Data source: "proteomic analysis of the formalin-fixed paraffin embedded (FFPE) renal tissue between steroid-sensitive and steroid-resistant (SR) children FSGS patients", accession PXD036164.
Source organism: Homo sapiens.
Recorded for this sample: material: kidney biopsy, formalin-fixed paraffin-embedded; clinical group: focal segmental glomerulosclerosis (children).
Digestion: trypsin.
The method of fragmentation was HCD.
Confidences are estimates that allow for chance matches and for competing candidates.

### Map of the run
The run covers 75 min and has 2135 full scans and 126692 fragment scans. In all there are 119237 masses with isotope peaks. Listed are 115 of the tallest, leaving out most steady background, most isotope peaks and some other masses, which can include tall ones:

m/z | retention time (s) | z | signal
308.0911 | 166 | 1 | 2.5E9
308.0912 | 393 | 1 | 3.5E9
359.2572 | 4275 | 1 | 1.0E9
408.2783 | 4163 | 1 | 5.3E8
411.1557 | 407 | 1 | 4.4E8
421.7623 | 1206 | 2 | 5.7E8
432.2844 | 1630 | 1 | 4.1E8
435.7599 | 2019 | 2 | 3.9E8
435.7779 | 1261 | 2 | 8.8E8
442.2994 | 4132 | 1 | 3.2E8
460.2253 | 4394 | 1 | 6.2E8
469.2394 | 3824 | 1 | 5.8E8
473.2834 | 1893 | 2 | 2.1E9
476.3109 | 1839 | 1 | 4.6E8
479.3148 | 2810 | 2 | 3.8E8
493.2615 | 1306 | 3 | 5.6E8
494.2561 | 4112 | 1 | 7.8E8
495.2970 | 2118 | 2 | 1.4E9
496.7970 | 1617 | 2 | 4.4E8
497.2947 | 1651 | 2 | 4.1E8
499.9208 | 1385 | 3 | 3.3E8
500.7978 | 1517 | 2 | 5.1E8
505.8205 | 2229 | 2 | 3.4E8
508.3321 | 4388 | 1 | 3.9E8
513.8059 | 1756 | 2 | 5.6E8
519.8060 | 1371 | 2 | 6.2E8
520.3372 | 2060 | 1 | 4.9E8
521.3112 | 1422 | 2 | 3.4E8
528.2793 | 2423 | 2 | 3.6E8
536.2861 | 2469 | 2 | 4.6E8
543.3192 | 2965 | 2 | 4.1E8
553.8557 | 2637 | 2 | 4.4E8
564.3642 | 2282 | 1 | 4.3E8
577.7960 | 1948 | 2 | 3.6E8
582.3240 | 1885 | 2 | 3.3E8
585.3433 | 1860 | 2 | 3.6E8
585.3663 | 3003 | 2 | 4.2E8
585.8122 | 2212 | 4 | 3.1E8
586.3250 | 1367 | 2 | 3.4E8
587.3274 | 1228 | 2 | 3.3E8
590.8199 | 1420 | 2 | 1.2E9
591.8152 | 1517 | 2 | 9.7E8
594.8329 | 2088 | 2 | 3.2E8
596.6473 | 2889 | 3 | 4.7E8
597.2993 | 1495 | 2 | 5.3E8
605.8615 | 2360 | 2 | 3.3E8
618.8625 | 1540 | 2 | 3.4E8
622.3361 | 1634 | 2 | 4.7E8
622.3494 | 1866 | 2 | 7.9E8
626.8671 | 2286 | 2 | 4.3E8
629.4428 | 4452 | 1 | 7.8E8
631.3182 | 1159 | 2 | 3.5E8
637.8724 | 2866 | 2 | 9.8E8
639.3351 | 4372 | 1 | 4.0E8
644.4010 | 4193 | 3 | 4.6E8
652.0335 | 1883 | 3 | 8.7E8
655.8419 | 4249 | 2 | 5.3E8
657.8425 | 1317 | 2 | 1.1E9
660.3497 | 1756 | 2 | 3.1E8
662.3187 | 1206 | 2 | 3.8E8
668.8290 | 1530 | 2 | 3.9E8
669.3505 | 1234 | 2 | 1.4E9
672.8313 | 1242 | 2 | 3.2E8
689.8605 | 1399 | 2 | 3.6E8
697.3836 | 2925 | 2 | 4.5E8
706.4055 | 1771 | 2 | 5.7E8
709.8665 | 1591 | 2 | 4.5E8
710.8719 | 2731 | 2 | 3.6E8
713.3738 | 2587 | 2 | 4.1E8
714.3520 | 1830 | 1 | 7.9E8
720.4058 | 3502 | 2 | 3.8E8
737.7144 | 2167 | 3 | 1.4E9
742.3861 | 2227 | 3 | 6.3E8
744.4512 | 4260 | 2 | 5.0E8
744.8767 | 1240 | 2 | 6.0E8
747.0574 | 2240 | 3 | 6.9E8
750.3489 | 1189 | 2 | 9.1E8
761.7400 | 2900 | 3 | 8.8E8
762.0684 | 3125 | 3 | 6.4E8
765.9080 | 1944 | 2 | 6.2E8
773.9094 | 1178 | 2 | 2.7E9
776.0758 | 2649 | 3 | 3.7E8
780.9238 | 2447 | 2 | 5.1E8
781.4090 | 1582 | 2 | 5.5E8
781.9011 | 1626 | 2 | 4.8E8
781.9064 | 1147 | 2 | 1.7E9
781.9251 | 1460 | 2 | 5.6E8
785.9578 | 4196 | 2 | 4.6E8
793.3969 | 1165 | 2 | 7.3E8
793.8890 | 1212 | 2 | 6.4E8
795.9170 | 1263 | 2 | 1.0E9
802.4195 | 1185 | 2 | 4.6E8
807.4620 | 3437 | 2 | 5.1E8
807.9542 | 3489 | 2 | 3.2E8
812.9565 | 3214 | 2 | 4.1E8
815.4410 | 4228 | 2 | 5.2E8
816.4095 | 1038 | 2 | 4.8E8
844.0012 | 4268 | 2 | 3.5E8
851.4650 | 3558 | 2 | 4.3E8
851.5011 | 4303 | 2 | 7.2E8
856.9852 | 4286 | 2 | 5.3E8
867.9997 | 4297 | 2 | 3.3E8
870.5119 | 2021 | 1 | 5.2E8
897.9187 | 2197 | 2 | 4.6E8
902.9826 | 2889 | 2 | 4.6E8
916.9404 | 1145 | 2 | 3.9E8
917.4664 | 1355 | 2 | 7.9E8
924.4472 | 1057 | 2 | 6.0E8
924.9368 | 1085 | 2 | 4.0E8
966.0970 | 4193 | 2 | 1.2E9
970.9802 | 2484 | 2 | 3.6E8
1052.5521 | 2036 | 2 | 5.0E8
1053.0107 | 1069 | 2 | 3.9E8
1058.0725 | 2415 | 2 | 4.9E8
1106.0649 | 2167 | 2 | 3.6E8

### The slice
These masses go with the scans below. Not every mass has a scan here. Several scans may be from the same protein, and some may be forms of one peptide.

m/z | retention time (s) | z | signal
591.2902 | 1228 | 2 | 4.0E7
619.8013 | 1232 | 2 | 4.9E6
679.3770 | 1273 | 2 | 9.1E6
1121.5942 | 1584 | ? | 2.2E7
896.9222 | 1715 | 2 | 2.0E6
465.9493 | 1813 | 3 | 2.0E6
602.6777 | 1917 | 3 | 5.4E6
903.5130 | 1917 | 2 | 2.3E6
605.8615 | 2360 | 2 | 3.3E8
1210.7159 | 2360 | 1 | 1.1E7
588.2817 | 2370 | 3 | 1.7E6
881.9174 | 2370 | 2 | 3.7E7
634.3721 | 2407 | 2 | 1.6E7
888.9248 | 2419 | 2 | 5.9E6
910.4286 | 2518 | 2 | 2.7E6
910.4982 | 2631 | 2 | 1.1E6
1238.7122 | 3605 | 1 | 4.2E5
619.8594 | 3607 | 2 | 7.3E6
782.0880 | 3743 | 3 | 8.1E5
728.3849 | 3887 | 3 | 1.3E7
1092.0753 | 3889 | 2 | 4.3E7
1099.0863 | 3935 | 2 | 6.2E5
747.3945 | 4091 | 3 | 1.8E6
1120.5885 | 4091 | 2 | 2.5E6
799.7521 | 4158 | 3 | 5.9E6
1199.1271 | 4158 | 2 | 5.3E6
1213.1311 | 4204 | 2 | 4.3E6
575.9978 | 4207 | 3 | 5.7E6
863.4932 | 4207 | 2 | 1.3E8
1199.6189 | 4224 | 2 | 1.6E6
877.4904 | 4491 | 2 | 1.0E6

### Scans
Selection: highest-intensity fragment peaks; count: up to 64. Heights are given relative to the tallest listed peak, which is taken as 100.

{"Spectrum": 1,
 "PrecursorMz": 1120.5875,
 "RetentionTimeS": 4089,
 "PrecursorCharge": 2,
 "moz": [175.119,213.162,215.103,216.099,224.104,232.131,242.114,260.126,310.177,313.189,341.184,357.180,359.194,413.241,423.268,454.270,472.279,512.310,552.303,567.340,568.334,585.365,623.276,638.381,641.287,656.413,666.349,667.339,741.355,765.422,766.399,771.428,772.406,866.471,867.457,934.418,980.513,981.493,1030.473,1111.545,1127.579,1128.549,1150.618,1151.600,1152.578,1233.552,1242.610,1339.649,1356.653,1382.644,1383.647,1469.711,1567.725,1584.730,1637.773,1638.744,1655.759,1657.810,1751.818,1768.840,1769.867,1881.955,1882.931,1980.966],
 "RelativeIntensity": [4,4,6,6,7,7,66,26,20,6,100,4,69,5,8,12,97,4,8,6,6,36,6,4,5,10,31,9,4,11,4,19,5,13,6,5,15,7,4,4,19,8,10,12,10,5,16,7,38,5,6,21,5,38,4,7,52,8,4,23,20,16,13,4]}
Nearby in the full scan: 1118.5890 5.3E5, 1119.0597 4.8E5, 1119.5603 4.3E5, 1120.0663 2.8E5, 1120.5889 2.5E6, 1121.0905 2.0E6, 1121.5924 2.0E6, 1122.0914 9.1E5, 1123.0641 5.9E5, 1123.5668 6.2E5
Top hit: (cam)-TTVLLADINDFNTVNEIYK (prob. 0.75) or anything else (prob. 0.25)
Source protein: 2-iminobutanoate/2-iminopropanoate deaminase (RIDA, P52758), if the peptide is right
Fragment assignments: 213.16 = int. VL | 216.10 = int. NT | 232.13 = a2 | 242.11 = b2-H2O | 260.13 = b2 | 310.18 = y2 | 341.18 = b3-H2O | 357.18 = int. NEI | 359.19 = b3 | 413.24 = int. LLAD | 423.27 = y3 | 454.27 = b4-H2O | 472.28 = b4 | 552.30 = y4 | 567.34 = b5-H2O | 585.37 = b5 | 638.38 = b6-H2O | 666.35 = y5 | 765.42 = y6 | 771.43 = b7 | 866.47 = y7 | 980.51 = y8 | 1127.58 = y9 | 1242.61 = y10 | 1356.65 = y11 | 1469.71 = y12 | 1567.73 = y13-NH3 | 1584.73 = y13 | 1637.77 = y14-H2O | 1638.74 = y14-NH3 | 1881.96 = y16

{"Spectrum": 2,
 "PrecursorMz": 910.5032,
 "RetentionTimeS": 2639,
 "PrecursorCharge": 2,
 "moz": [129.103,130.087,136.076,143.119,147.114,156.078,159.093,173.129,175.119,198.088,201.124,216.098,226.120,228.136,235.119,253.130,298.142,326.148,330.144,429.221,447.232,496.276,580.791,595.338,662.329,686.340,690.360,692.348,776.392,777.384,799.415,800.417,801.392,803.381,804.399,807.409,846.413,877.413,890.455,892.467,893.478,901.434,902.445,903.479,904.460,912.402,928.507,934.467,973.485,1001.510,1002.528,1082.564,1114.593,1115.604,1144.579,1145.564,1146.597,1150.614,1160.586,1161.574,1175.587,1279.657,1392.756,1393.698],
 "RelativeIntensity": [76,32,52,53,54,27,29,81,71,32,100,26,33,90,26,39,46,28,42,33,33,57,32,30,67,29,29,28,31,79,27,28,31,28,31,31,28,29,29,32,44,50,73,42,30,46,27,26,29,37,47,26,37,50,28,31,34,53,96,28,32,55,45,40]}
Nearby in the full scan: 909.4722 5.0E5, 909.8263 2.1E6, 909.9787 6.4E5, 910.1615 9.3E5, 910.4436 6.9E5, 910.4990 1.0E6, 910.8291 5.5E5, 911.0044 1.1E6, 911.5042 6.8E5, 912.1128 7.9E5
Top hit: TVVQLEGDNK(fo)LVTTFK (prob. 0.40) or anything else (prob. 0.60)
Source protein: Fatty acid-binding protein, liver (FABP1, P07148) (or a close relative), if the peptide is right
Fragment assignments: 129.10 = y1-H2O | 130.09 = y1-NH3 | 147.11 = y1 | 173.13 = a2 | 201.12 = b2 | 496.28 = y4 | 595.34 = y5 | 1150.61 = y10 | 1279.66 = y11 | 1392.76 = y12

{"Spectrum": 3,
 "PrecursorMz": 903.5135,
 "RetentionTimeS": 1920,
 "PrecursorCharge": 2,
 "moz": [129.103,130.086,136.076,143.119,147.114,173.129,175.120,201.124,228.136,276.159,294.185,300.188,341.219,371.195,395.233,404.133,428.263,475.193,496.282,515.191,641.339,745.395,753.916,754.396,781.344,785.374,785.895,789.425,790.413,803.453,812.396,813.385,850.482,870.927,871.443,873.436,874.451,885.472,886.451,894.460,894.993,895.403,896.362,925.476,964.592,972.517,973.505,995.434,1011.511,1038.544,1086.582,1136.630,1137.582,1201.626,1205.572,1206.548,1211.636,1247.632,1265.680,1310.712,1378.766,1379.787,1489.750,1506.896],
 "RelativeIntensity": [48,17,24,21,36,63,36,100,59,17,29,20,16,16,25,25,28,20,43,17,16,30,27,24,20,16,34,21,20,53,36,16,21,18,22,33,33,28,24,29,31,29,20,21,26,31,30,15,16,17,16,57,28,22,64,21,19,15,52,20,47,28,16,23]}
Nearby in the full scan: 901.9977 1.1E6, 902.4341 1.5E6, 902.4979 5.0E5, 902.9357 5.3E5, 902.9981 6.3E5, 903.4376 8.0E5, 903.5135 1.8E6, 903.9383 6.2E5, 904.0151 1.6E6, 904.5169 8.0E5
Top hit: TVVQLEGDNK(me)LVTTFK (prob. 0.85) or anything else (prob. 0.15)
Source protein: Fatty acid-binding protein, liver (FABP1, P07148) (or a close relative)
Fragment assignments: 129.10 = y1-H2O | 130.09 = y1-NH3 | 147.11 = y1 | 173.13 = a2 | 201.12 = b2 | 294.19 = y2 | 300.19 = b3 | 341.22 = int. VQL | 371.20 = int. QLE | 395.23 = y3 | 496.28 = y4 | 745.40 = y13-NH3 2+ | 753.92 = y13 2+ | 803.45 = y14 2+ | 894.99 = prec-NH3 2+ | 964.59 = y8 | 1136.63 = y10 | 1265.68 = y11 | 1310.71 = b12 | 1378.77 = y12

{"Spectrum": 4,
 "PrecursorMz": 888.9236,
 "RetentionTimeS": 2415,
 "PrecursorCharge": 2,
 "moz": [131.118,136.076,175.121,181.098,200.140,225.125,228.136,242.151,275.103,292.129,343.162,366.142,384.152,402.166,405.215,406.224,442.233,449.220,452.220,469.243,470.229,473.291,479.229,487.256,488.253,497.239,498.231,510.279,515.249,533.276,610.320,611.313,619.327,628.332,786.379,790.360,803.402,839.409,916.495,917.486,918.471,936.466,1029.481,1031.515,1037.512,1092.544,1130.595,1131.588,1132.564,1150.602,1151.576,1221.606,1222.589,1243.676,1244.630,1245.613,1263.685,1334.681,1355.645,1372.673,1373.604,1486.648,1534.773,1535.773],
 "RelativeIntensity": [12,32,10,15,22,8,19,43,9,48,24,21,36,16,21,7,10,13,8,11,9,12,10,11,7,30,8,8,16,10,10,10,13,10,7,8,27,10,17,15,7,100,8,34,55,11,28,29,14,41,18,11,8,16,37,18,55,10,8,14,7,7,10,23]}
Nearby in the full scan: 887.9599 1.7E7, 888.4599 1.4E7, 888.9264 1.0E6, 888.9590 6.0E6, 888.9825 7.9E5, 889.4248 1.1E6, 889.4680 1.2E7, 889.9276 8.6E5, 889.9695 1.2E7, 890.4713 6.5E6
Top hit: no reliable match

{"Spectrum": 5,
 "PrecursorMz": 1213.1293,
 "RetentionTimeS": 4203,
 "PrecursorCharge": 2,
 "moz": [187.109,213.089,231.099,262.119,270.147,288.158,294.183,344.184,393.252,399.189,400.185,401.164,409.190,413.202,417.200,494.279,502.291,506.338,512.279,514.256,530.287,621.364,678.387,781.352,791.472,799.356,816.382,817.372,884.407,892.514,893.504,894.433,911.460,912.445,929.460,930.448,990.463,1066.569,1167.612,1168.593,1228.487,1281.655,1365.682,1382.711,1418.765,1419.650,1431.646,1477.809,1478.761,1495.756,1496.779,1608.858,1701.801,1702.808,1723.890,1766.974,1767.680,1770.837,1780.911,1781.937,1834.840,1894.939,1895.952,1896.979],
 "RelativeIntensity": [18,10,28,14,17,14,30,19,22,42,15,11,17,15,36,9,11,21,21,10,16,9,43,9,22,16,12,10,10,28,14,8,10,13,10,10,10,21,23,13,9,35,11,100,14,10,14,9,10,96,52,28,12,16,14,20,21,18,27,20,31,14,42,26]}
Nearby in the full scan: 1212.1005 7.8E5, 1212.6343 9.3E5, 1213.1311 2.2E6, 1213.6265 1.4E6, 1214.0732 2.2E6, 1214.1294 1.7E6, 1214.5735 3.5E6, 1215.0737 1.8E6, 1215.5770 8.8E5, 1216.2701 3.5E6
Top hit: SVTELNGDIITNT(fo)M(ox)TLGDIVFK (prob. 0.80) or SVTELNGDIIT(fo)NTM(ox)TLGDIVFK (prob. 0.05) or anything else (prob. 0.15)
Source protein: Fatty acid-binding protein, liver (FABP1, P07148) (or a close relative)
Fragment assignments, assuming the first: 187.11 = b2 | 270.15 = b3-H2O | 288.16 = b3 | 294.18 = y2 | 344.18 = int. TEL | 393.25 = y3 | 399.19 = b4-H2O | 400.19 = int. LNGD | 417.20 = b4 | 502.29 = a5 | 506.34 = y4 | 512.28 = b5-H2O | 530.29 = b5 | 621.36 = y5 | 678.39 = y6 | 791.47 = y7 | 799.36 = b8-NH3 | 816.38 = b8 | 892.51 = y8 | 911.46 = b9-H2O | 912.45 = b9-NH3 | 929.46 = b9 | 1168.59 = y10 | 1365.68 = y12-H2O | 1478.76 = y13-H2O | 1496.78 = y13 | 1895.95 = y17

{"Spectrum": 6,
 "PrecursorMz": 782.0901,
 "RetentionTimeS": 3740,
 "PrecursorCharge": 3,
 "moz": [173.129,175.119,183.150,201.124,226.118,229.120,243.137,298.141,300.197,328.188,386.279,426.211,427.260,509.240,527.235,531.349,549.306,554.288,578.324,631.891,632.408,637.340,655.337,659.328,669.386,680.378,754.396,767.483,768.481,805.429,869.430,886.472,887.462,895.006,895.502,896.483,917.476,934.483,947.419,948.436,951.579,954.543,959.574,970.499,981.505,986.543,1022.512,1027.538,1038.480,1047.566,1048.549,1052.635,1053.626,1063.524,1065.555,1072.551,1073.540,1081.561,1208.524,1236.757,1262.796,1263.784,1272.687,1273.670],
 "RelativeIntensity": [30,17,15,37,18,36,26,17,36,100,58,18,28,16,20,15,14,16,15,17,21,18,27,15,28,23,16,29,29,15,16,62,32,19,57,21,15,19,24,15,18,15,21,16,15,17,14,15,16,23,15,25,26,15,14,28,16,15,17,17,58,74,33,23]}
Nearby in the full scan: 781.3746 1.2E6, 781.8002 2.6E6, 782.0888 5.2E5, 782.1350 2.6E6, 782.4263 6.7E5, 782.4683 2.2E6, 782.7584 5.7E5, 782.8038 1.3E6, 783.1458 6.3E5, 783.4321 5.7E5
Top hit: K(me)VNESSLNWPQLENIGNFIK (prob. 0.30) or KVNE(me)SSLNWPQLENIGNFIK (prob. 0.10) or anything else (prob. 0.60)
Source protein: Calponin-3 (CNN3, Q15417), if the peptide is right
Fragment assignments, assuming the first: 243.14 = b4 2+ | 554.29 = b5-H2O | 578.32 = y5 | 659.33 = b6 | 754.40 = b7-H2O | 869.43 = b8-NH3 | 886.47 = b8 | 917.48 = y8-NH3 | 934.48 = y8 | 1047.57 = y9 | 1072.55 = b9 | 1272.69 = y11

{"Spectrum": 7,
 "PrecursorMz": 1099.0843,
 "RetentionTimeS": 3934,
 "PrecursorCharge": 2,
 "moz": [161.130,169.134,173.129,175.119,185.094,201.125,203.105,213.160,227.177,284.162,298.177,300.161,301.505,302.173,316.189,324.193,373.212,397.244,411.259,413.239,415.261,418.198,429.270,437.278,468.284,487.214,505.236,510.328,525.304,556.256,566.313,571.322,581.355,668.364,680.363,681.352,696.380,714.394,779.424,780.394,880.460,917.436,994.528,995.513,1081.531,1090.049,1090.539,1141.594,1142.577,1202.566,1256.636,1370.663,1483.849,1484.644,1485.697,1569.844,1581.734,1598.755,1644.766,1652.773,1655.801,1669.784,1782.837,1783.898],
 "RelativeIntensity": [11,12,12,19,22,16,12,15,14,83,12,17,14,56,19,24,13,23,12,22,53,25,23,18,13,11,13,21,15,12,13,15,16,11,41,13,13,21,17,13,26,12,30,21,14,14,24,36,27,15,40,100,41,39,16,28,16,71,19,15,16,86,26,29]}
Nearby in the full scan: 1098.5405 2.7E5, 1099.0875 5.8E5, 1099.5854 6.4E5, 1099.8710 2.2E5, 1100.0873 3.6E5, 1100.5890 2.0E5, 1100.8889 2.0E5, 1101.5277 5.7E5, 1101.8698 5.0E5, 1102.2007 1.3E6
Top hit: unidentified

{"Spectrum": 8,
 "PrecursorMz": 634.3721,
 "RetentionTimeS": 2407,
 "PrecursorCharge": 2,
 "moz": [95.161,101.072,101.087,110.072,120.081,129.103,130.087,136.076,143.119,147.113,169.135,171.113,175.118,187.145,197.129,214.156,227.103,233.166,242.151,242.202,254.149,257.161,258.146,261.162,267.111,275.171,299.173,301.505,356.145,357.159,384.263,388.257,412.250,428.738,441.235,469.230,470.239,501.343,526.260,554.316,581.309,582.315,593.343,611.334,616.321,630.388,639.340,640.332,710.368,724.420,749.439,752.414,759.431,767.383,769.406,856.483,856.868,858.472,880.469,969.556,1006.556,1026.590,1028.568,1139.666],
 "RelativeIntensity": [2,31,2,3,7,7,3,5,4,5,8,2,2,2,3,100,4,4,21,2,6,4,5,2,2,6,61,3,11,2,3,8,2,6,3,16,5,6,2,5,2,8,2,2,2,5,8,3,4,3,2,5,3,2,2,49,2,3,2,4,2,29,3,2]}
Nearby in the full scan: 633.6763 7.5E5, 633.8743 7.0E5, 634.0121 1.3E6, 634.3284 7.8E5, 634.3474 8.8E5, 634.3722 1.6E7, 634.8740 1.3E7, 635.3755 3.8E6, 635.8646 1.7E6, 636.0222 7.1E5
Top hit: (cam)-AIGLPEELIQK (prob. 0.85) or anything else (prob. 0.15)
Source protein: Fatty acid-binding protein, liver (FABP1, P07148)
Fragment assignments: 101.07 = a1 | 129.10 = y1-H2O | 130.09 = y1-NH3 | 143.12 = int. IG-CO | 147.11 = y1 | 171.11 = int. IG | 214.16 = a2 | 227.10 = int. PE | 242.15 = b2 | 257.16 = y2-H2O | 258.15 = y2-NH3 | 275.17 = y2 | 299.17 = b3 | 356.15 = int. PEE | 384.26 = a4 | 388.26 = y3 | 412.25 = b4 | 428.74 = y7 2+ | 469.23 = int. LPEE | 501.34 = y4 | 582.32 = int. PEELI | 630.39 = y5 | 759.43 = y6 | 767.38 = b7 | 856.48 = y7 | 880.47 = b8 | 969.56 = y8 | 1026.59 = y9 | 1139.67 = y10

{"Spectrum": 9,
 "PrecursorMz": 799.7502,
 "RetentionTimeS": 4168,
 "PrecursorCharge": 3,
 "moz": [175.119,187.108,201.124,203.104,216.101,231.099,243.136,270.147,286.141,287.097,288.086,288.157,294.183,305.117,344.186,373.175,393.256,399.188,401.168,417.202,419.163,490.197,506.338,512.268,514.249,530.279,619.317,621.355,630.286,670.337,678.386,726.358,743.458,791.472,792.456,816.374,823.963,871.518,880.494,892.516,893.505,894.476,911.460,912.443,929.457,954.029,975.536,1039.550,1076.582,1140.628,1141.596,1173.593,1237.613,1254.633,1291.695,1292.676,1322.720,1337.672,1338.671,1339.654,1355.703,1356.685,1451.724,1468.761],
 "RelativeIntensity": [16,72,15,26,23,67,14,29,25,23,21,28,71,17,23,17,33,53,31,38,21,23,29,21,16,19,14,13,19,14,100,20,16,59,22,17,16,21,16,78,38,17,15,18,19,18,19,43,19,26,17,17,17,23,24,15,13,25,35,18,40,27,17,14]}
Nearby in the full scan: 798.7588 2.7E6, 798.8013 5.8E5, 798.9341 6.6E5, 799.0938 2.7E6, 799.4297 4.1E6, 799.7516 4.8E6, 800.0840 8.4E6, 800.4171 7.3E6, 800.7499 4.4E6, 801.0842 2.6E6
Top hit: SVTELNGDIITNTM(ox)TLGDIVFK (prob. 0.99)
Source protein: Fatty acid-binding protein, liver (FABP1, P07148) (or a close relative)
Fragment assignments: 187.11 = b2 | 201.12 = int. VT | 203.10 = int. TE-CO | 216.10 = int. TN | 231.10 = int. TE | 243.14 = int. EL | 270.15 = b3-H2O | 286.14 = int. GDI | 287.10 = int. NGD | 288.16 = b3 | 294.18 = y2 | 393.26 = y3 | 399.19 = b4-H2O | 417.20 = b4 | 506.34 = y4 | 512.27 = b5-H2O | 530.28 = b5 | 619.32 = y11-NH3 2+ | 621.36 = y5 | 678.39 = y6 | 791.47 = y7 | 816.37 = b8 | 892.52 = y8 | 911.46 = b9-H2O | 912.44 = b9-NH3 | 929.46 = b9 | 1039.55 = y9 | 1237.61 = y11-NH3 | 1254.63 = y11 | 1291.70 = y12-CH4SO | 1337.67 = y12-H2O | 1338.67 = y12-NH3 | 1355.70 = y12 | 1451.72 = y13-NH3 | 1468.76 = y13

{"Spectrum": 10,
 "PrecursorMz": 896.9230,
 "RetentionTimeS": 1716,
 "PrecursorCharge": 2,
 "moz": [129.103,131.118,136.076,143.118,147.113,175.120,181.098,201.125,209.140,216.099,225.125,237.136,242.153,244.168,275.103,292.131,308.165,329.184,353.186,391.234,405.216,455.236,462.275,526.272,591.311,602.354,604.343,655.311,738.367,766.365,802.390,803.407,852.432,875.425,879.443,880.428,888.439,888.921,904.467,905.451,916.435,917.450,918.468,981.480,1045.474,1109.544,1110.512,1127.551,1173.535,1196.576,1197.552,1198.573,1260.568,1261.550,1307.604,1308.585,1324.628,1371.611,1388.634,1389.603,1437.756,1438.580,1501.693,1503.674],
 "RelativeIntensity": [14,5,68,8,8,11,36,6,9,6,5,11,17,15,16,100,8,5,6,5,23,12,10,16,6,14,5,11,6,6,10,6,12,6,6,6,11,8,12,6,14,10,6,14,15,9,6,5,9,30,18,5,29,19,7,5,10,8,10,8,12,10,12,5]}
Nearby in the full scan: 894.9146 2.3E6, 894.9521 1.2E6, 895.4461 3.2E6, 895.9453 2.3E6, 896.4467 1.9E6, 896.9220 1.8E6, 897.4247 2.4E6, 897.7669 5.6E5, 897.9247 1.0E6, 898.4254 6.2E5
Top hit: unknown

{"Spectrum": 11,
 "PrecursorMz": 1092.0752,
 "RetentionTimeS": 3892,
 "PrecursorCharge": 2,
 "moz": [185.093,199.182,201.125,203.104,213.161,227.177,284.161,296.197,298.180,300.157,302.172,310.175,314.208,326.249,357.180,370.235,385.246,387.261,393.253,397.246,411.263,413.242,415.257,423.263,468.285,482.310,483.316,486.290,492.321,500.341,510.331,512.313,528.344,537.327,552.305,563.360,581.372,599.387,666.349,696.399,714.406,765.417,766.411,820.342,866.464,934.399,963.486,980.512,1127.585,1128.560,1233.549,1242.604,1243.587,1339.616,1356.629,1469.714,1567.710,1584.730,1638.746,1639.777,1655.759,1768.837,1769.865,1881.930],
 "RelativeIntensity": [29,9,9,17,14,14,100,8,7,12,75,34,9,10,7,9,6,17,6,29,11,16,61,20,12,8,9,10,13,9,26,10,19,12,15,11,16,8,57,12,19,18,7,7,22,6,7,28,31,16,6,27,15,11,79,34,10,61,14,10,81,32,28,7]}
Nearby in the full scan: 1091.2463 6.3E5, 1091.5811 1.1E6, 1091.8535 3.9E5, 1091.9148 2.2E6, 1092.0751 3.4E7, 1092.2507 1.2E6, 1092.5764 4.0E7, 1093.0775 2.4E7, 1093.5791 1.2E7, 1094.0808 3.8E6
Top hit: TTVLLADINDFNTVNEIYK (prob. 0.99)
Source protein: 2-iminobutanoate/2-iminopropanoate deaminase (RIDA, P52758)
Fragment assignments: 185.09 = b2-H2O | 199.18 = int. LL-CO | 201.13 = int. TV | 203.10 = b2 | 213.16 = int. VL | 227.18 = int. LL | 284.16 = b3-H2O | 296.20 = int. TVL-H2O | 300.16 = int. LAD | 302.17 = b3 | 310.18 = y2 | 314.21 = int. TVL | 357.18 = int. NEI | 387.26 = a4 | 397.25 = b4-H2O | 413.24 = int. LLAD | 415.26 = b4 | 423.26 = y3 | 510.33 = b5-H2O | 528.34 = b5 | 552.31 = y4 | 581.37 = b6-H2O | 599.39 = b6 | 666.35 = y5 | 696.40 = b7-H2O | 714.41 = b7 | 765.42 = y6 | 866.46 = y7 | 963.49 = y8-NH3 | 980.51 = y8 | 1127.59 = y9 | 1242.60 = y10 | 1339.62 = y11-NH3 | 1356.63 = y11 | 1469.71 = y12 | 1567.71 = y13-NH3 | 1584.73 = y13 | 1638.75 = y14-NH3 | 1881.93 = y16

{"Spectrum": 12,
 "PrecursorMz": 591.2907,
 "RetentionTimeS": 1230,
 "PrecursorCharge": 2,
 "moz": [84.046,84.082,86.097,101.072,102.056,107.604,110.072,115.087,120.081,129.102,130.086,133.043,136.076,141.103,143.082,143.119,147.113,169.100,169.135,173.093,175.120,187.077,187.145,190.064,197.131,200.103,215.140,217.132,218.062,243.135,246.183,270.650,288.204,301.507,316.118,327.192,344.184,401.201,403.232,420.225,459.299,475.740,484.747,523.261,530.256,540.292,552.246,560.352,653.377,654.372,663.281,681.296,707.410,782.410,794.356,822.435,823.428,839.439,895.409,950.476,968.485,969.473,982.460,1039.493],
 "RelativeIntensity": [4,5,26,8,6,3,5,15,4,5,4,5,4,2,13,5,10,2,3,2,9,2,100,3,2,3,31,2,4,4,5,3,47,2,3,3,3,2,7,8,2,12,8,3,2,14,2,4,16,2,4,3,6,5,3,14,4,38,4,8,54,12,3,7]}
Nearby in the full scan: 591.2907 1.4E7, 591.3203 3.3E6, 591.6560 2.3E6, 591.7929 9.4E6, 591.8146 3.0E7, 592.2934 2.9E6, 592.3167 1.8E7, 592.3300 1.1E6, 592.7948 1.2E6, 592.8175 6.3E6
Top hit: AAGC(cam)DFTNVVK (prob. 0.90)
Source protein: 2-iminobutanoate/2-iminopropanoate deaminase (RIDA, P52758)
Fragment assignments: 84.08 = immonium K-NH3 | 115.09 = a2 | 120.08 = immonium F | 129.10 = y1-H2O | 130.09 = y1-NH3 | 133.04 = immonium C(cam) | 143.08 = b2 | 147.11 = y1 | 200.10 = b3 | 246.18 = y2 | 459.30 = y4 | 707.41 = y6 | 822.44 = y7 | 982.46 = y8 | 1039.49 = y9

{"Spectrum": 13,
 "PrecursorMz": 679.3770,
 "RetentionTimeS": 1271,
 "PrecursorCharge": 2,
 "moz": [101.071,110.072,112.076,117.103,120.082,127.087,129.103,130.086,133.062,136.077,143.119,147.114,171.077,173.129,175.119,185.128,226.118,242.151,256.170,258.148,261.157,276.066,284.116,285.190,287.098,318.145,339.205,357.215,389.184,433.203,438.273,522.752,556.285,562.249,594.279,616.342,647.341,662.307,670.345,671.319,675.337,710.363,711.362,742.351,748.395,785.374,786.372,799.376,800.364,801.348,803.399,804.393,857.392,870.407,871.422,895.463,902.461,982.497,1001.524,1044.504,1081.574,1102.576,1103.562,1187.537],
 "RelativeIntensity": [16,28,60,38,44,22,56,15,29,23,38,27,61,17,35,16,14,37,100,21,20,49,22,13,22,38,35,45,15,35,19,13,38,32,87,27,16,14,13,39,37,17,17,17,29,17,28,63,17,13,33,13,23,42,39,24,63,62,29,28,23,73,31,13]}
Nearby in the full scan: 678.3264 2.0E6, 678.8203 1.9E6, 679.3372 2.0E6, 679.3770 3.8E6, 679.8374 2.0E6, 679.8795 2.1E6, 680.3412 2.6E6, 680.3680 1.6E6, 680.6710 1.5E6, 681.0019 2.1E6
Top hit: VK(fo)TVVQLEGDNK (prob. 0.85) or anything else (prob. 0.15)
Source protein: Fatty acid-binding protein, liver (FABP1, P07148) (or a close relative)
Fragment assignments: 101.07 = immonium Q | 129.10 = y1-H2O | 130.09 = y1-NH3 | 147.11 = y1 | 256.17 = b2 | 261.16 = y2 | 287.10 = int. GDN | 339.21 = b3-H2O | 357.22 = b3 | 433.20 = y4 | 438.27 = b4-H2O | 562.25 = y5 | 675.34 = y6 | 785.37 = y7-H2O | 786.37 = y7-NH3 | 803.40 = y7 | 902.46 = y8 | 1001.52 = y9 | 1102.58 = y10

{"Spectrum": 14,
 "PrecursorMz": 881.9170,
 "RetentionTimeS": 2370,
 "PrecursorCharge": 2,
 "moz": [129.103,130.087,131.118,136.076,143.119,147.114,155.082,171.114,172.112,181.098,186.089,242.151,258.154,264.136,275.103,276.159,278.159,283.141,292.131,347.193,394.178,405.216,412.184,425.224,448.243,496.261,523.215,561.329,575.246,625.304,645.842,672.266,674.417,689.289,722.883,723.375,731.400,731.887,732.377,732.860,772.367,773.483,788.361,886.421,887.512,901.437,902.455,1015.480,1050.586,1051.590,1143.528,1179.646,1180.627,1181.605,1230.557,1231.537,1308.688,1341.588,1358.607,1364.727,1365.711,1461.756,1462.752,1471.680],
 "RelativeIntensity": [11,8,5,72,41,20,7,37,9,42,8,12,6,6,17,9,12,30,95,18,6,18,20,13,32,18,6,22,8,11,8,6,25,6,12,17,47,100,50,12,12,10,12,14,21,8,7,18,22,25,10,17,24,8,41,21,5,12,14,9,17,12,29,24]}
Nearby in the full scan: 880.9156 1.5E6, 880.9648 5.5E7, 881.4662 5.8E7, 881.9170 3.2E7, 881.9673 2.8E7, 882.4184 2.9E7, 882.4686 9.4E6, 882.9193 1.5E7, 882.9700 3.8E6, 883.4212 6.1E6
Top hit: YQLQSQENFEAFMK (prob. 0.99)
Source protein: Fatty acid-binding protein, liver (FABP1, P07148)
Fragment assignments: 129.10 = y1-H2O | 130.09 = y1-NH3 | 136.08 = immonium Y | 147.11 = y1 | 264.14 = a2 | 275.10 = b2-NH3 | 292.13 = b2 | 405.22 = b3 | 425.22 = y3 | 496.26 = y4 | 625.30 = y5 | 772.37 = y6 | 886.42 = y7 | 1143.53 = y9 | 1230.56 = y10 | 1341.59 = y11-NH3 | 1358.61 = y11 | 1471.68 = y12

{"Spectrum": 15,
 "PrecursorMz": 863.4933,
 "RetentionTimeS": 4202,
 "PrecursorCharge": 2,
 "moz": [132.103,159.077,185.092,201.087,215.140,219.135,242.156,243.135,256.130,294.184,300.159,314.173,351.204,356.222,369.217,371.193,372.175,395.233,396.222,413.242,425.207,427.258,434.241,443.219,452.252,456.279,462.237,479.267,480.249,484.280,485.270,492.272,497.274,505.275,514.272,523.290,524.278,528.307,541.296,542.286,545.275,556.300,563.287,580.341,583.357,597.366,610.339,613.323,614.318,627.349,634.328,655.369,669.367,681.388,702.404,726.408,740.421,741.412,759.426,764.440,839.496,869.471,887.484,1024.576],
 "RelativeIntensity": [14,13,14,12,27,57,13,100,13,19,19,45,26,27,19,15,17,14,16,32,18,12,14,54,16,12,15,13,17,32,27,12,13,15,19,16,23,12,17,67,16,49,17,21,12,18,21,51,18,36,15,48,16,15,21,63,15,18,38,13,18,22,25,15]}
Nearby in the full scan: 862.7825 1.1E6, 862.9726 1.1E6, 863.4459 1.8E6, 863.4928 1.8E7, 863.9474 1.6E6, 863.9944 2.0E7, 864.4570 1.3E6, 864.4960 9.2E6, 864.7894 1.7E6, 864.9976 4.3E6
Top hit: IEIEAVAIQGPLTTASL (prob. 0.99)
Source protein: 2-iminobutanoate/2-iminopropanoate deaminase (RIDA, P52758)
Fragment assignments: 132.10 = y1 | 215.14 = a2 | 219.14 = y2 | 243.14 = b2 | 300.16 = int. EAV | 314.17 = int. IEA | 356.22 = b3 | 369.22 = int. GPLT | 371.19 = int. EAVA | 413.24 = int. IEAV | 443.22 = int. EIEA | 484.28 = int. PLTTA | 485.27 = b4 | 492.27 = y5 | 528.31 = a5 | 556.30 = b5 | 655.37 = b6 | 702.40 = y7 | 726.41 = b7 | 741.41 = y8-H2O | 759.43 = y8 | 839.50 = b8 | 869.47 = y9-H2O | 887.48 = y9 | 1024.58 = b10

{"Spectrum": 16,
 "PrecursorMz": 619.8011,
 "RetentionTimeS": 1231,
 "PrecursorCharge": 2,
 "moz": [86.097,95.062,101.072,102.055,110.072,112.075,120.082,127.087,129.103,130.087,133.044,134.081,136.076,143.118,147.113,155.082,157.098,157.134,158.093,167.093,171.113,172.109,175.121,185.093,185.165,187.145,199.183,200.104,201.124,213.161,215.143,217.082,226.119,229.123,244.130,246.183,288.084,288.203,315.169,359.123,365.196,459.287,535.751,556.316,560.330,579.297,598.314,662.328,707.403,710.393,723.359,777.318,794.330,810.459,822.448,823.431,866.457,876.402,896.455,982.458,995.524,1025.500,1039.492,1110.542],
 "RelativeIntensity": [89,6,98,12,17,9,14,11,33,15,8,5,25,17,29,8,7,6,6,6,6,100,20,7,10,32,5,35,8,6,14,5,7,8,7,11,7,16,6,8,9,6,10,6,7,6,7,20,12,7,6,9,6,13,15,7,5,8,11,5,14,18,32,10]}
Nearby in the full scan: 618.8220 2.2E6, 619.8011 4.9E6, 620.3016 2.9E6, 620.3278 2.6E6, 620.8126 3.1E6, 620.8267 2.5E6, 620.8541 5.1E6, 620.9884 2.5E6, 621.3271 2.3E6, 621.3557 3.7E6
Relative to scan 12, this peptide measures about 57.02 Da heavier. Recurring here: that scan's y1, y2, y4, y6, y7, y8 and y9. Shifted by that mass: scan 12's b2 to 200.10.
Top hit: (cam)-AAGC(cam)DFTNVVK (prob. 0.80) or anything else (prob. 0.20)
Source protein: 2-iminobutanoate/2-iminopropanoate deaminase (RIDA, P52758), if the peptide is right
Fragment assignments: 101.07 = a1 | 120.08 = immonium F | 129.10 = y1-H2O | 130.09 = y1-NH3 | 133.04 = immonium C(cam) | 147.11 = y1 | 172.11 = a2 | 200.10 = b2 | 246.18 = y2 | 315.17 = int. TNV | 459.29 = y4 | 560.33 = y5 | 707.40 = y6 | 822.45 = y7 | 982.46 = y8 | 1039.49 = y9 | 1110.54 = y10

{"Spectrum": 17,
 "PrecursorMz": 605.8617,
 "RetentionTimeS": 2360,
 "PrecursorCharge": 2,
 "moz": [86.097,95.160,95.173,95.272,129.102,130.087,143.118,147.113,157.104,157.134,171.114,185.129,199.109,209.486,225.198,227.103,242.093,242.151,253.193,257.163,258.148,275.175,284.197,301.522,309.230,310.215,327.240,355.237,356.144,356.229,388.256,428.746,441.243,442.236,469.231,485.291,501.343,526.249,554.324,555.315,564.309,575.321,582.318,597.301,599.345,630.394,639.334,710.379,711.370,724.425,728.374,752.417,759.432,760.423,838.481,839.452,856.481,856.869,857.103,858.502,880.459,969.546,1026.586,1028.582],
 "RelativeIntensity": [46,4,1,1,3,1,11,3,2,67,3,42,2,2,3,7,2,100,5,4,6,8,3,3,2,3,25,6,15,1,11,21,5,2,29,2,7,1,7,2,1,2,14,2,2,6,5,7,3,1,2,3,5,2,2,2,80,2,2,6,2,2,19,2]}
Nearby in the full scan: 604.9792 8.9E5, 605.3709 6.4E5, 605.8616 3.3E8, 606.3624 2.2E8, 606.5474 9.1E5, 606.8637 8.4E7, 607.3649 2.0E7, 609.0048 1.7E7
Compared with scan 8, this peptide measures about 57.02 Da lighter. Shared peaks include scan 8's y2, y3, y4, y5, y6, y7, y7 2+ and y9. Moved by the same mass: scan 8's b2 to 185.13, b3 to 242.15, b4 to 355.24, b7 to 710.38.
Top hit: AIGLPEELIQK (prob. 0.99)
Source protein: Fatty acid-binding protein, liver (FABP1, P07148)
Fragment assignments: 86.10 = immonium L/I | 129.10 = y1-H2O | 130.09 = y1-NH3 | 143.12 = int. IG-CO | 147.11 = y1 | 157.13 = a2 | 171.11 = int. IG | 185.13 = b2 | 199.11 = int. PE-CO | 227.10 = int. PE | 242.15 = b3 | 257.16 = y2-H2O | 258.15 = y2-NH3 | 275.18 = y2 | 284.20 = int. IGL | 327.24 = a4 | 355.24 = b4 | 388.26 = y3 | 428.75 = y7 2+ | 469.23 = int. LPEE | 485.29 = y8 2+ | 501.34 = y4 | 582.32 = int. PEELI | 630.39 = y5 | 710.38 = b7 | 759.43 = y6 | 838.48 = y7-H2O | 839.45 = y7-NH3 | 856.48 = y7 | 1026.59 = y9

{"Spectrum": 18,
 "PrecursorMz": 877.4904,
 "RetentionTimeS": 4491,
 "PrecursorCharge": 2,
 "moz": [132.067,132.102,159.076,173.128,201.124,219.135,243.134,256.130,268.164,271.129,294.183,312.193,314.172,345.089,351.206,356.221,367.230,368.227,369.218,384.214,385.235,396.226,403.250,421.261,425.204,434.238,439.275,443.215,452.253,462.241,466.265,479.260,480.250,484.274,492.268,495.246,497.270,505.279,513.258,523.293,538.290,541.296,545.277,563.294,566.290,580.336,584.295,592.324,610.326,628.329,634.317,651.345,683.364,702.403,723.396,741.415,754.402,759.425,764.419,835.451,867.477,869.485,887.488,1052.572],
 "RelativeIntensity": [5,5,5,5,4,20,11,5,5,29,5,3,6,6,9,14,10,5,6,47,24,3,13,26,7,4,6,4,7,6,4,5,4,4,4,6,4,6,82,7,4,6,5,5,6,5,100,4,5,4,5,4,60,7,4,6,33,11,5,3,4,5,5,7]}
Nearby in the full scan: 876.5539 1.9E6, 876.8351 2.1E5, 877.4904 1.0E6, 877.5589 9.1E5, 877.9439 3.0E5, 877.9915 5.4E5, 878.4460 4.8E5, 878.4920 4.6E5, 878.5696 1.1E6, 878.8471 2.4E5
Compared with scan 15, this peptide measures about 27.99 Da heavier. Shared peaks include scan 15's y1, y2, y5, y7, y8 and y9. Moved by the same mass: that scan's b2 to 271.13, b3 to 384.21, b4 to 513.26, b5 to 584.30, b6 to 683.36.
Top hit: (fo)-IEIEAVAIQGPLTTASL (prob. 0.90)
Source protein: 2-iminobutanoate/2-iminopropanoate deaminase (RIDA, P52758)
Fragment assignments: 132.10 = y1 | 159.08 = int. AS | 201.12 = y2-H2O | 219.14 = y2 | 243.13 = a2 | 271.13 = b2 | 294.18 = int. PLT-H2O | 312.19 = int. PLT | 314.17 = int. IEA | 356.22 = a3 | 384.21 = b3 | 396.23 = int. IQGP | 443.22 = int. EIEA | 492.27 = y5 | 495.25 = b4-H2O | 513.26 = b4 | 566.29 = b5-H2O | 584.30 = b5 | 683.36 = b6 | 702.40 = y7 | 741.42 = y8-H2O | 754.40 = b7 | 759.43 = y8 | 867.48 = b8 | 869.49 = y9-H2O | 887.49 = y9 | 1052.57 = b10

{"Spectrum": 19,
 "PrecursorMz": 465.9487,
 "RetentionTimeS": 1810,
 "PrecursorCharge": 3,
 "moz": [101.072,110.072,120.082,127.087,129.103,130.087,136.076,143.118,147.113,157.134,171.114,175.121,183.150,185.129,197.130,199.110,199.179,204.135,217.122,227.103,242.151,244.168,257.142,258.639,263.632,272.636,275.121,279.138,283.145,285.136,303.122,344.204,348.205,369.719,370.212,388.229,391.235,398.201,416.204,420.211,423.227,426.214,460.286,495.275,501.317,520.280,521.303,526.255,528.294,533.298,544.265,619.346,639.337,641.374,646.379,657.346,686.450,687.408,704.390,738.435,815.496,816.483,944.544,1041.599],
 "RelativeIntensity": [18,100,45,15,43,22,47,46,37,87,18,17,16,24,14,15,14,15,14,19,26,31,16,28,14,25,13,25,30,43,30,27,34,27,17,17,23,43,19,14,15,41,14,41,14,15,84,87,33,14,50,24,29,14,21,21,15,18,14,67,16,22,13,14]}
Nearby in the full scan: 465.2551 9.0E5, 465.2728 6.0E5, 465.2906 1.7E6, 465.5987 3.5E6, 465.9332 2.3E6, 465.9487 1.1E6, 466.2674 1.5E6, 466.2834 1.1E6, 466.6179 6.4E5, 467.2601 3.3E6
Against scan 17, the neutral mass is about 185.12 Da heavier. The peaks in common include scan 17's b2, b3 and y1. Moved by the same mass: that scan's y2 to 460.29 (y4 here), y4 to 686.45 (y6 here), y5 to 815.50 (y7 here), y6 to 944.54 (y8 here), y7 to 1041.60 (y9 here).
Top hit: AIGLPEELIQKGK (prob. 0.99)
Source protein: Fatty acid-binding protein, liver (FABP1, P07148)
Fragment assignments: 101.07 = immonium Q | 129.10 = y1-H2O | 130.09 = y1-NH3 | 147.11 = y1 | 157.13 = a2 | 185.13 = b2 | 204.14 = y2 | 242.15 = b3 | 460.29 = y4 | 521.30 = y9 2+ | 686.45 = y6 | 815.50 = y7 | 944.54 = y8 | 1041.60 = y9

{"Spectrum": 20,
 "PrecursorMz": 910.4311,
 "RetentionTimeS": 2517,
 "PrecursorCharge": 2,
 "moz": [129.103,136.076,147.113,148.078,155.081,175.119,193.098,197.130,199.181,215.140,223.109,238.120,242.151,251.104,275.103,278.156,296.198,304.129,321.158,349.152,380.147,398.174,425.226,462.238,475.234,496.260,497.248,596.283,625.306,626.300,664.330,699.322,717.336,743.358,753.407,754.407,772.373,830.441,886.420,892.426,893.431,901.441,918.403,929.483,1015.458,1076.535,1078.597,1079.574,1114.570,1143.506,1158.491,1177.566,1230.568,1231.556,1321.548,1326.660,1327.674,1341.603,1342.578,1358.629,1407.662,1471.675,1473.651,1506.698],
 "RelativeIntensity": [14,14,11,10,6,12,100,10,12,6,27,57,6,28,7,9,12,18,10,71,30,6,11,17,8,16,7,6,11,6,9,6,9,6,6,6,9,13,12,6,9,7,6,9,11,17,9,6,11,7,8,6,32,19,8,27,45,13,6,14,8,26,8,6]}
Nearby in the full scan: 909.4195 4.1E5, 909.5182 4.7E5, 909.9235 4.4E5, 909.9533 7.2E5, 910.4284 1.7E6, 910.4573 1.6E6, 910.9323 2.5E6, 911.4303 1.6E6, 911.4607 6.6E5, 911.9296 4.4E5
Compared with scan 14, the neutral mass is about 57.03 Da heavier. Shared peaks include that scan's y4, y5, y6, y7, y9, y10, y11 and y12. Moved by the same mass: scan 14's b2 to 349.15, b3 to 462.24.
Top hit: (cam)-YQLQSQENFEAFMK (prob. 0.70) or anything else (prob. 0.30)
Source protein: Fatty acid-binding protein, liver (FABP1, P07148), if the peptide is right
Fragment assignments: 129.10 = y1-H2O | 136.08 = immonium Y | 147.11 = y1 | 193.10 = a1 | 242.15 = int. QL | 278.16 = y2 | 321.16 = a2 | 349.15 = b2 | 425.23 = y3 | 462.24 = b3 | 496.26 = y4 | 625.31 = y5 | 772.37 = y6 | 886.42 = y7 | 1015.46 = y8 | 1143.51 = y9 | 1230.57 = y10 | 1341.60 = y11-NH3 | 1358.63 = y11 | 1471.68 = y12

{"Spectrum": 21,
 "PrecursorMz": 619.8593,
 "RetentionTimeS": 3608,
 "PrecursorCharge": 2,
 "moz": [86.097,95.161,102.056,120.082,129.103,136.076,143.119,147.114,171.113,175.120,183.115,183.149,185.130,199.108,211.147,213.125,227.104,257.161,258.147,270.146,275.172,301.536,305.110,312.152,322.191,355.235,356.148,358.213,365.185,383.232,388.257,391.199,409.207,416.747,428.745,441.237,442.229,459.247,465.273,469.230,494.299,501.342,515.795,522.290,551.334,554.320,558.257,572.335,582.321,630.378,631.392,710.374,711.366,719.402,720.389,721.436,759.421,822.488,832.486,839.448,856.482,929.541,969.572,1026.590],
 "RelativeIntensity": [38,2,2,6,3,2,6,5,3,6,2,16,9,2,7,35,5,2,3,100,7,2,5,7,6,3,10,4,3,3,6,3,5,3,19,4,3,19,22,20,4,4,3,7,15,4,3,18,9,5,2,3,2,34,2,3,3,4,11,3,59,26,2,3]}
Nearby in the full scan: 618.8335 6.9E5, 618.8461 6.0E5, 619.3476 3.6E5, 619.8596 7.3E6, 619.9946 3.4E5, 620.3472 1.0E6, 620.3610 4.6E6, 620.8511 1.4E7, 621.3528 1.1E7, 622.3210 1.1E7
Against scan 17, this peptide measures about 28.00 Da heavier. The peaks in common include scan 17's y1, y2, y3, y4, y6, y7, y7 2+ and y9. Shifted by that mass: that scan's b2 to 213.13, b3 to 270.15, b4 to 383.23.
Top hit: (fo)-AIGLPEELIQK (prob. 0.85) or anything else (prob. 0.15)
Source protein: Fatty acid-binding protein, liver (FABP1, P07148)
Fragment assignments: 86.10 = immonium L/I | 102.06 = immonium E | 129.10 = y1-H2O | 143.12 = int. IG-CO | 147.11 = y1 | 171.11 = int. IG | 183.15 = int. LP-CO | 185.13 = a2 | 199.11 = int. PE-CO | 211.15 = int. LP | 213.13 = b2 | 227.10 = int. PE | 257.16 = y2-H2O | 258.15 = y2-NH3 | 270.15 = b3 | 275.17 = y2 | 355.24 = a4 | 356.15 = int. PEE | 383.23 = b4 | 388.26 = y3 | 428.75 = y7 2+ | 469.23 = int. LPEE | 501.34 = y4 | 710.37 = int. PEELIQ | 759.42 = y6 | 839.45 = y7-NH3 | 856.48 = y7 | 969.57 = y8 | 1026.59 = y9

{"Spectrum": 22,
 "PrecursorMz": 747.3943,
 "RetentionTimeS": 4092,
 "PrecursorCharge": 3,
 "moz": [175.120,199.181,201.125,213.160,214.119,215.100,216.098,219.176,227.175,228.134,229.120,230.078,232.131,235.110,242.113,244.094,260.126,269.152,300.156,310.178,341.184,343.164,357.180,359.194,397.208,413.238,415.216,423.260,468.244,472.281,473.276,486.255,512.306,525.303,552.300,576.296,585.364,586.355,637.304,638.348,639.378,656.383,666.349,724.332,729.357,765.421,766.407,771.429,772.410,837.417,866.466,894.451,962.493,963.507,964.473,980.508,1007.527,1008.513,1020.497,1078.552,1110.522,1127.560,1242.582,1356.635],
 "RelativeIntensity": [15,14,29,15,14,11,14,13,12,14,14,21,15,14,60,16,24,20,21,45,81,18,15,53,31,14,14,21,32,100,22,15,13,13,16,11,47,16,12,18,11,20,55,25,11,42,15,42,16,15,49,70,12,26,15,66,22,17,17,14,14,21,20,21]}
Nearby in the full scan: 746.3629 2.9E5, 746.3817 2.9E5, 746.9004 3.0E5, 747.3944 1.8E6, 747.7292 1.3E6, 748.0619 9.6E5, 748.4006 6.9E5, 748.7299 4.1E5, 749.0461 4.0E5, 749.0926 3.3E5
Against scan 11, the neutral mass is about 57.03 Da heavier. The peaks in common include that scan's y2, y3, y4, y5, y6, y7, y8 and y11. Shifted by that mass: that scan's b2 to 260.13, b3 to 359.19, b4 to 472.28, b5 to 585.36, b7 to 771.43.
Top hit: (cam)-TTVLLADINDFNTVNEIYK (prob. 0.75) or anything else (prob. 0.25)
Source protein: 2-iminobutanoate/2-iminopropanoate deaminase (RIDA, P52758), if the peptide is right
Fragment assignments: 199.18 = int. LL-CO | 201.13 = int. TV | 213.16 = int. VL | 214.12 = int. VN | 216.10 = int. NT | 227.18 = int. LL | 228.13 = int. IN | 229.12 = int. DI | 230.08 = int. ND | 232.13 = a2 | 242.11 = b2-H2O | 244.09 = int. NE | 260.13 = b2 | 300.16 = int. LAD | 310.18 = y2 | 341.18 = b3-H2O | 343.16 = int. DIN | 357.18 = int. NEI | 359.19 = b3 | 413.24 = int. LLAD | 423.26 = y3 | 472.28 = b4 | 552.30 = y4 | 585.36 = b5 | 666.35 = y5 | 765.42 = y6 | 771.43 = b7 | 866.47 = y7 | 962.49 = y8-H2O | 980.51 = y8 | 1356.64 = y11

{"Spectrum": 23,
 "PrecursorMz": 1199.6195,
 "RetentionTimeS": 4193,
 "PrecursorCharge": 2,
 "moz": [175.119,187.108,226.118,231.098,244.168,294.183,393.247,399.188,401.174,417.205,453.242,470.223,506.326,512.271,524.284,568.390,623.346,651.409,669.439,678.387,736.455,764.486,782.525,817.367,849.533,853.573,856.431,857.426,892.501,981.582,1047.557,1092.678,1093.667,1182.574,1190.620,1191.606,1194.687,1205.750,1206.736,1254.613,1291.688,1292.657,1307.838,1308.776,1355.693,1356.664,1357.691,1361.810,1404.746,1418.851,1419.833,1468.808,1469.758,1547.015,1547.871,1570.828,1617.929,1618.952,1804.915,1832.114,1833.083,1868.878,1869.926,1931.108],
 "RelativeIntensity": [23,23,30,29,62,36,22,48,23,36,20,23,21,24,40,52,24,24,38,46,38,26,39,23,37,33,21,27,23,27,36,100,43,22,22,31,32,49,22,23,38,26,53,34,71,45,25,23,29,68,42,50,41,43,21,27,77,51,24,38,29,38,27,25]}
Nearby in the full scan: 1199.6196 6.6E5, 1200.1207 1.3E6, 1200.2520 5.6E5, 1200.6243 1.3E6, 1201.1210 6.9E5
Relative to scan 9, this peptide measures about 1.00 Da heavier. The peaks in common include that scan's b2, b4, y2, y3, y4, y6, y8 and y12. Moved by the same mass: scan 9's b8 to 817.37.
Top hit: SVTELN(deam)GDIITNTM(ox)TLGDIVFK (prob. 0.60) or SVTELNGDIITN(deam)TM(ox)TLGDIVFK (prob. 0.25) or anything else (prob. 0.15)
Source protein: Fatty acid-binding protein, liver (FABP1, P07148) (or a close relative)
Fragment assignments, assuming the first: 187.11 = b2 | 294.18 = y2 | 393.25 = y3 | 399.19 = b4-H2O | 417.21 = b4 | 506.33 = y4 | 512.27 = b5-H2O | 678.39 = y6 | 817.37 = b8 | 892.50 = y8 | 1190.62 = prec-H2O 2+ | 1291.69 = y12-CH4SO | 1355.69 = y12

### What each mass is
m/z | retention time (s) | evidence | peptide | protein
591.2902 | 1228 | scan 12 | AAGC(cam)DFTNVVK | RIDA
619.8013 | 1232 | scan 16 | (cam)-AAGC(cam)DFTNVVK (uncertain) | RIDA, if the peptide is right
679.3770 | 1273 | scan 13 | VK(fo)TVVQLEGDNK | FABP1 (or a close relative)
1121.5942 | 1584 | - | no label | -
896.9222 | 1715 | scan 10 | no label | -
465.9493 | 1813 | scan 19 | AIGLPEELIQKGK | FABP1
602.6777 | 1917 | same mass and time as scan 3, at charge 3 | TVVQLEGDNK(me)LVTTFK | FABP1 (or a close relative)
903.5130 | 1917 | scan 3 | TVVQLEGDNK(me)LVTTFK | FABP1 (or a close relative)
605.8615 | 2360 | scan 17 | AIGLPEELIQK | FABP1
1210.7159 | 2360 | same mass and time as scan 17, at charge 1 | AIGLPEELIQK | FABP1
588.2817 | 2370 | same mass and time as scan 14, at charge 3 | YQLQSQENFEAFMK | FABP1
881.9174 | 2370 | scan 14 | YQLQSQENFEAFMK | FABP1
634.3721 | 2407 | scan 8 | (cam)-AIGLPEELIQK | FABP1
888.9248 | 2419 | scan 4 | no label | -
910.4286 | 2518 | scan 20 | (cam)-YQLQSQENFEAFMK (uncertain) | FABP1, if the peptide is right
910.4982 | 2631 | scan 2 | TVVQLEGDNK(fo)LVTTFK (only a guess) | FABP1 (or a close relative), if the peptide is right
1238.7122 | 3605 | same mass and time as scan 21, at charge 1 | (fo)-AIGLPEELIQK | FABP1
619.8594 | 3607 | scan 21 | (fo)-AIGLPEELIQK | FABP1
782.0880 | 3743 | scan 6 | K(me)VNESSLNWPQLENIGNFIK (only a guess) | CNN3, if the peptide is right
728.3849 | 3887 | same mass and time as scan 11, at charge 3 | TTVLLADINDFNTVNEIYK | RIDA
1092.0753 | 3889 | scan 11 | TTVLLADINDFNTVNEIYK | RIDA
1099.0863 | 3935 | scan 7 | no label | -
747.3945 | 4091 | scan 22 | (cam)-TTVLLADINDFNTVNEIYK (uncertain) | RIDA, if the peptide is right
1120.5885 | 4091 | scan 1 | (cam)-TTVLLADINDFNTVNEIYK (uncertain) | RIDA, if the peptide is right
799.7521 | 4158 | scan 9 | SVTELNGDIITNTM(ox)TLGDIVFK | FABP1 (or a close relative)
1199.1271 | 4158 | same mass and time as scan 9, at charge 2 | SVTELNGDIITNTM(ox)TLGDIVFK | FABP1 (or a close relative)
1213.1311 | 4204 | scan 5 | SVTELNGDIITNT(fo)M(ox)TLGDIVFK (site uncertain) | FABP1 (or a close relative)
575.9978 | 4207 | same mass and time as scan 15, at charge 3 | IEIEAVAIQGPLTTASL | RIDA
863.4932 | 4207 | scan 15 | IEIEAVAIQGPLTTASL | RIDA
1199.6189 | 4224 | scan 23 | SVTELN(deam)GDIITNTM(ox)TLGDIVFK (site uncertain) | FABP1 (or a close relative)
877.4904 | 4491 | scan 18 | (fo)-IEIEAVAIQGPLTTASL | RIDA

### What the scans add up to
- Scans 3, 5, 8, 9, 13, 14, 17, 19, 21 and 23: 6 peptides of Fatty acid-binding protein, liver (FABP1, P07148). These scans cover residues 7-33, 79-96 and 100-121 of its 127 residues. 3 of the peptides could also come from a close relative. Scans 2 and 20 may belong here too.
- Scans 11, 12, 15 and 18: 3 peptides of 2-iminobutanoate/2-iminopropanoate deaminase (RIDA, P52758). These scans cover residues 68-97 and 121-137 of its 137 residues. Scans 1, 16 and 22 may belong here too.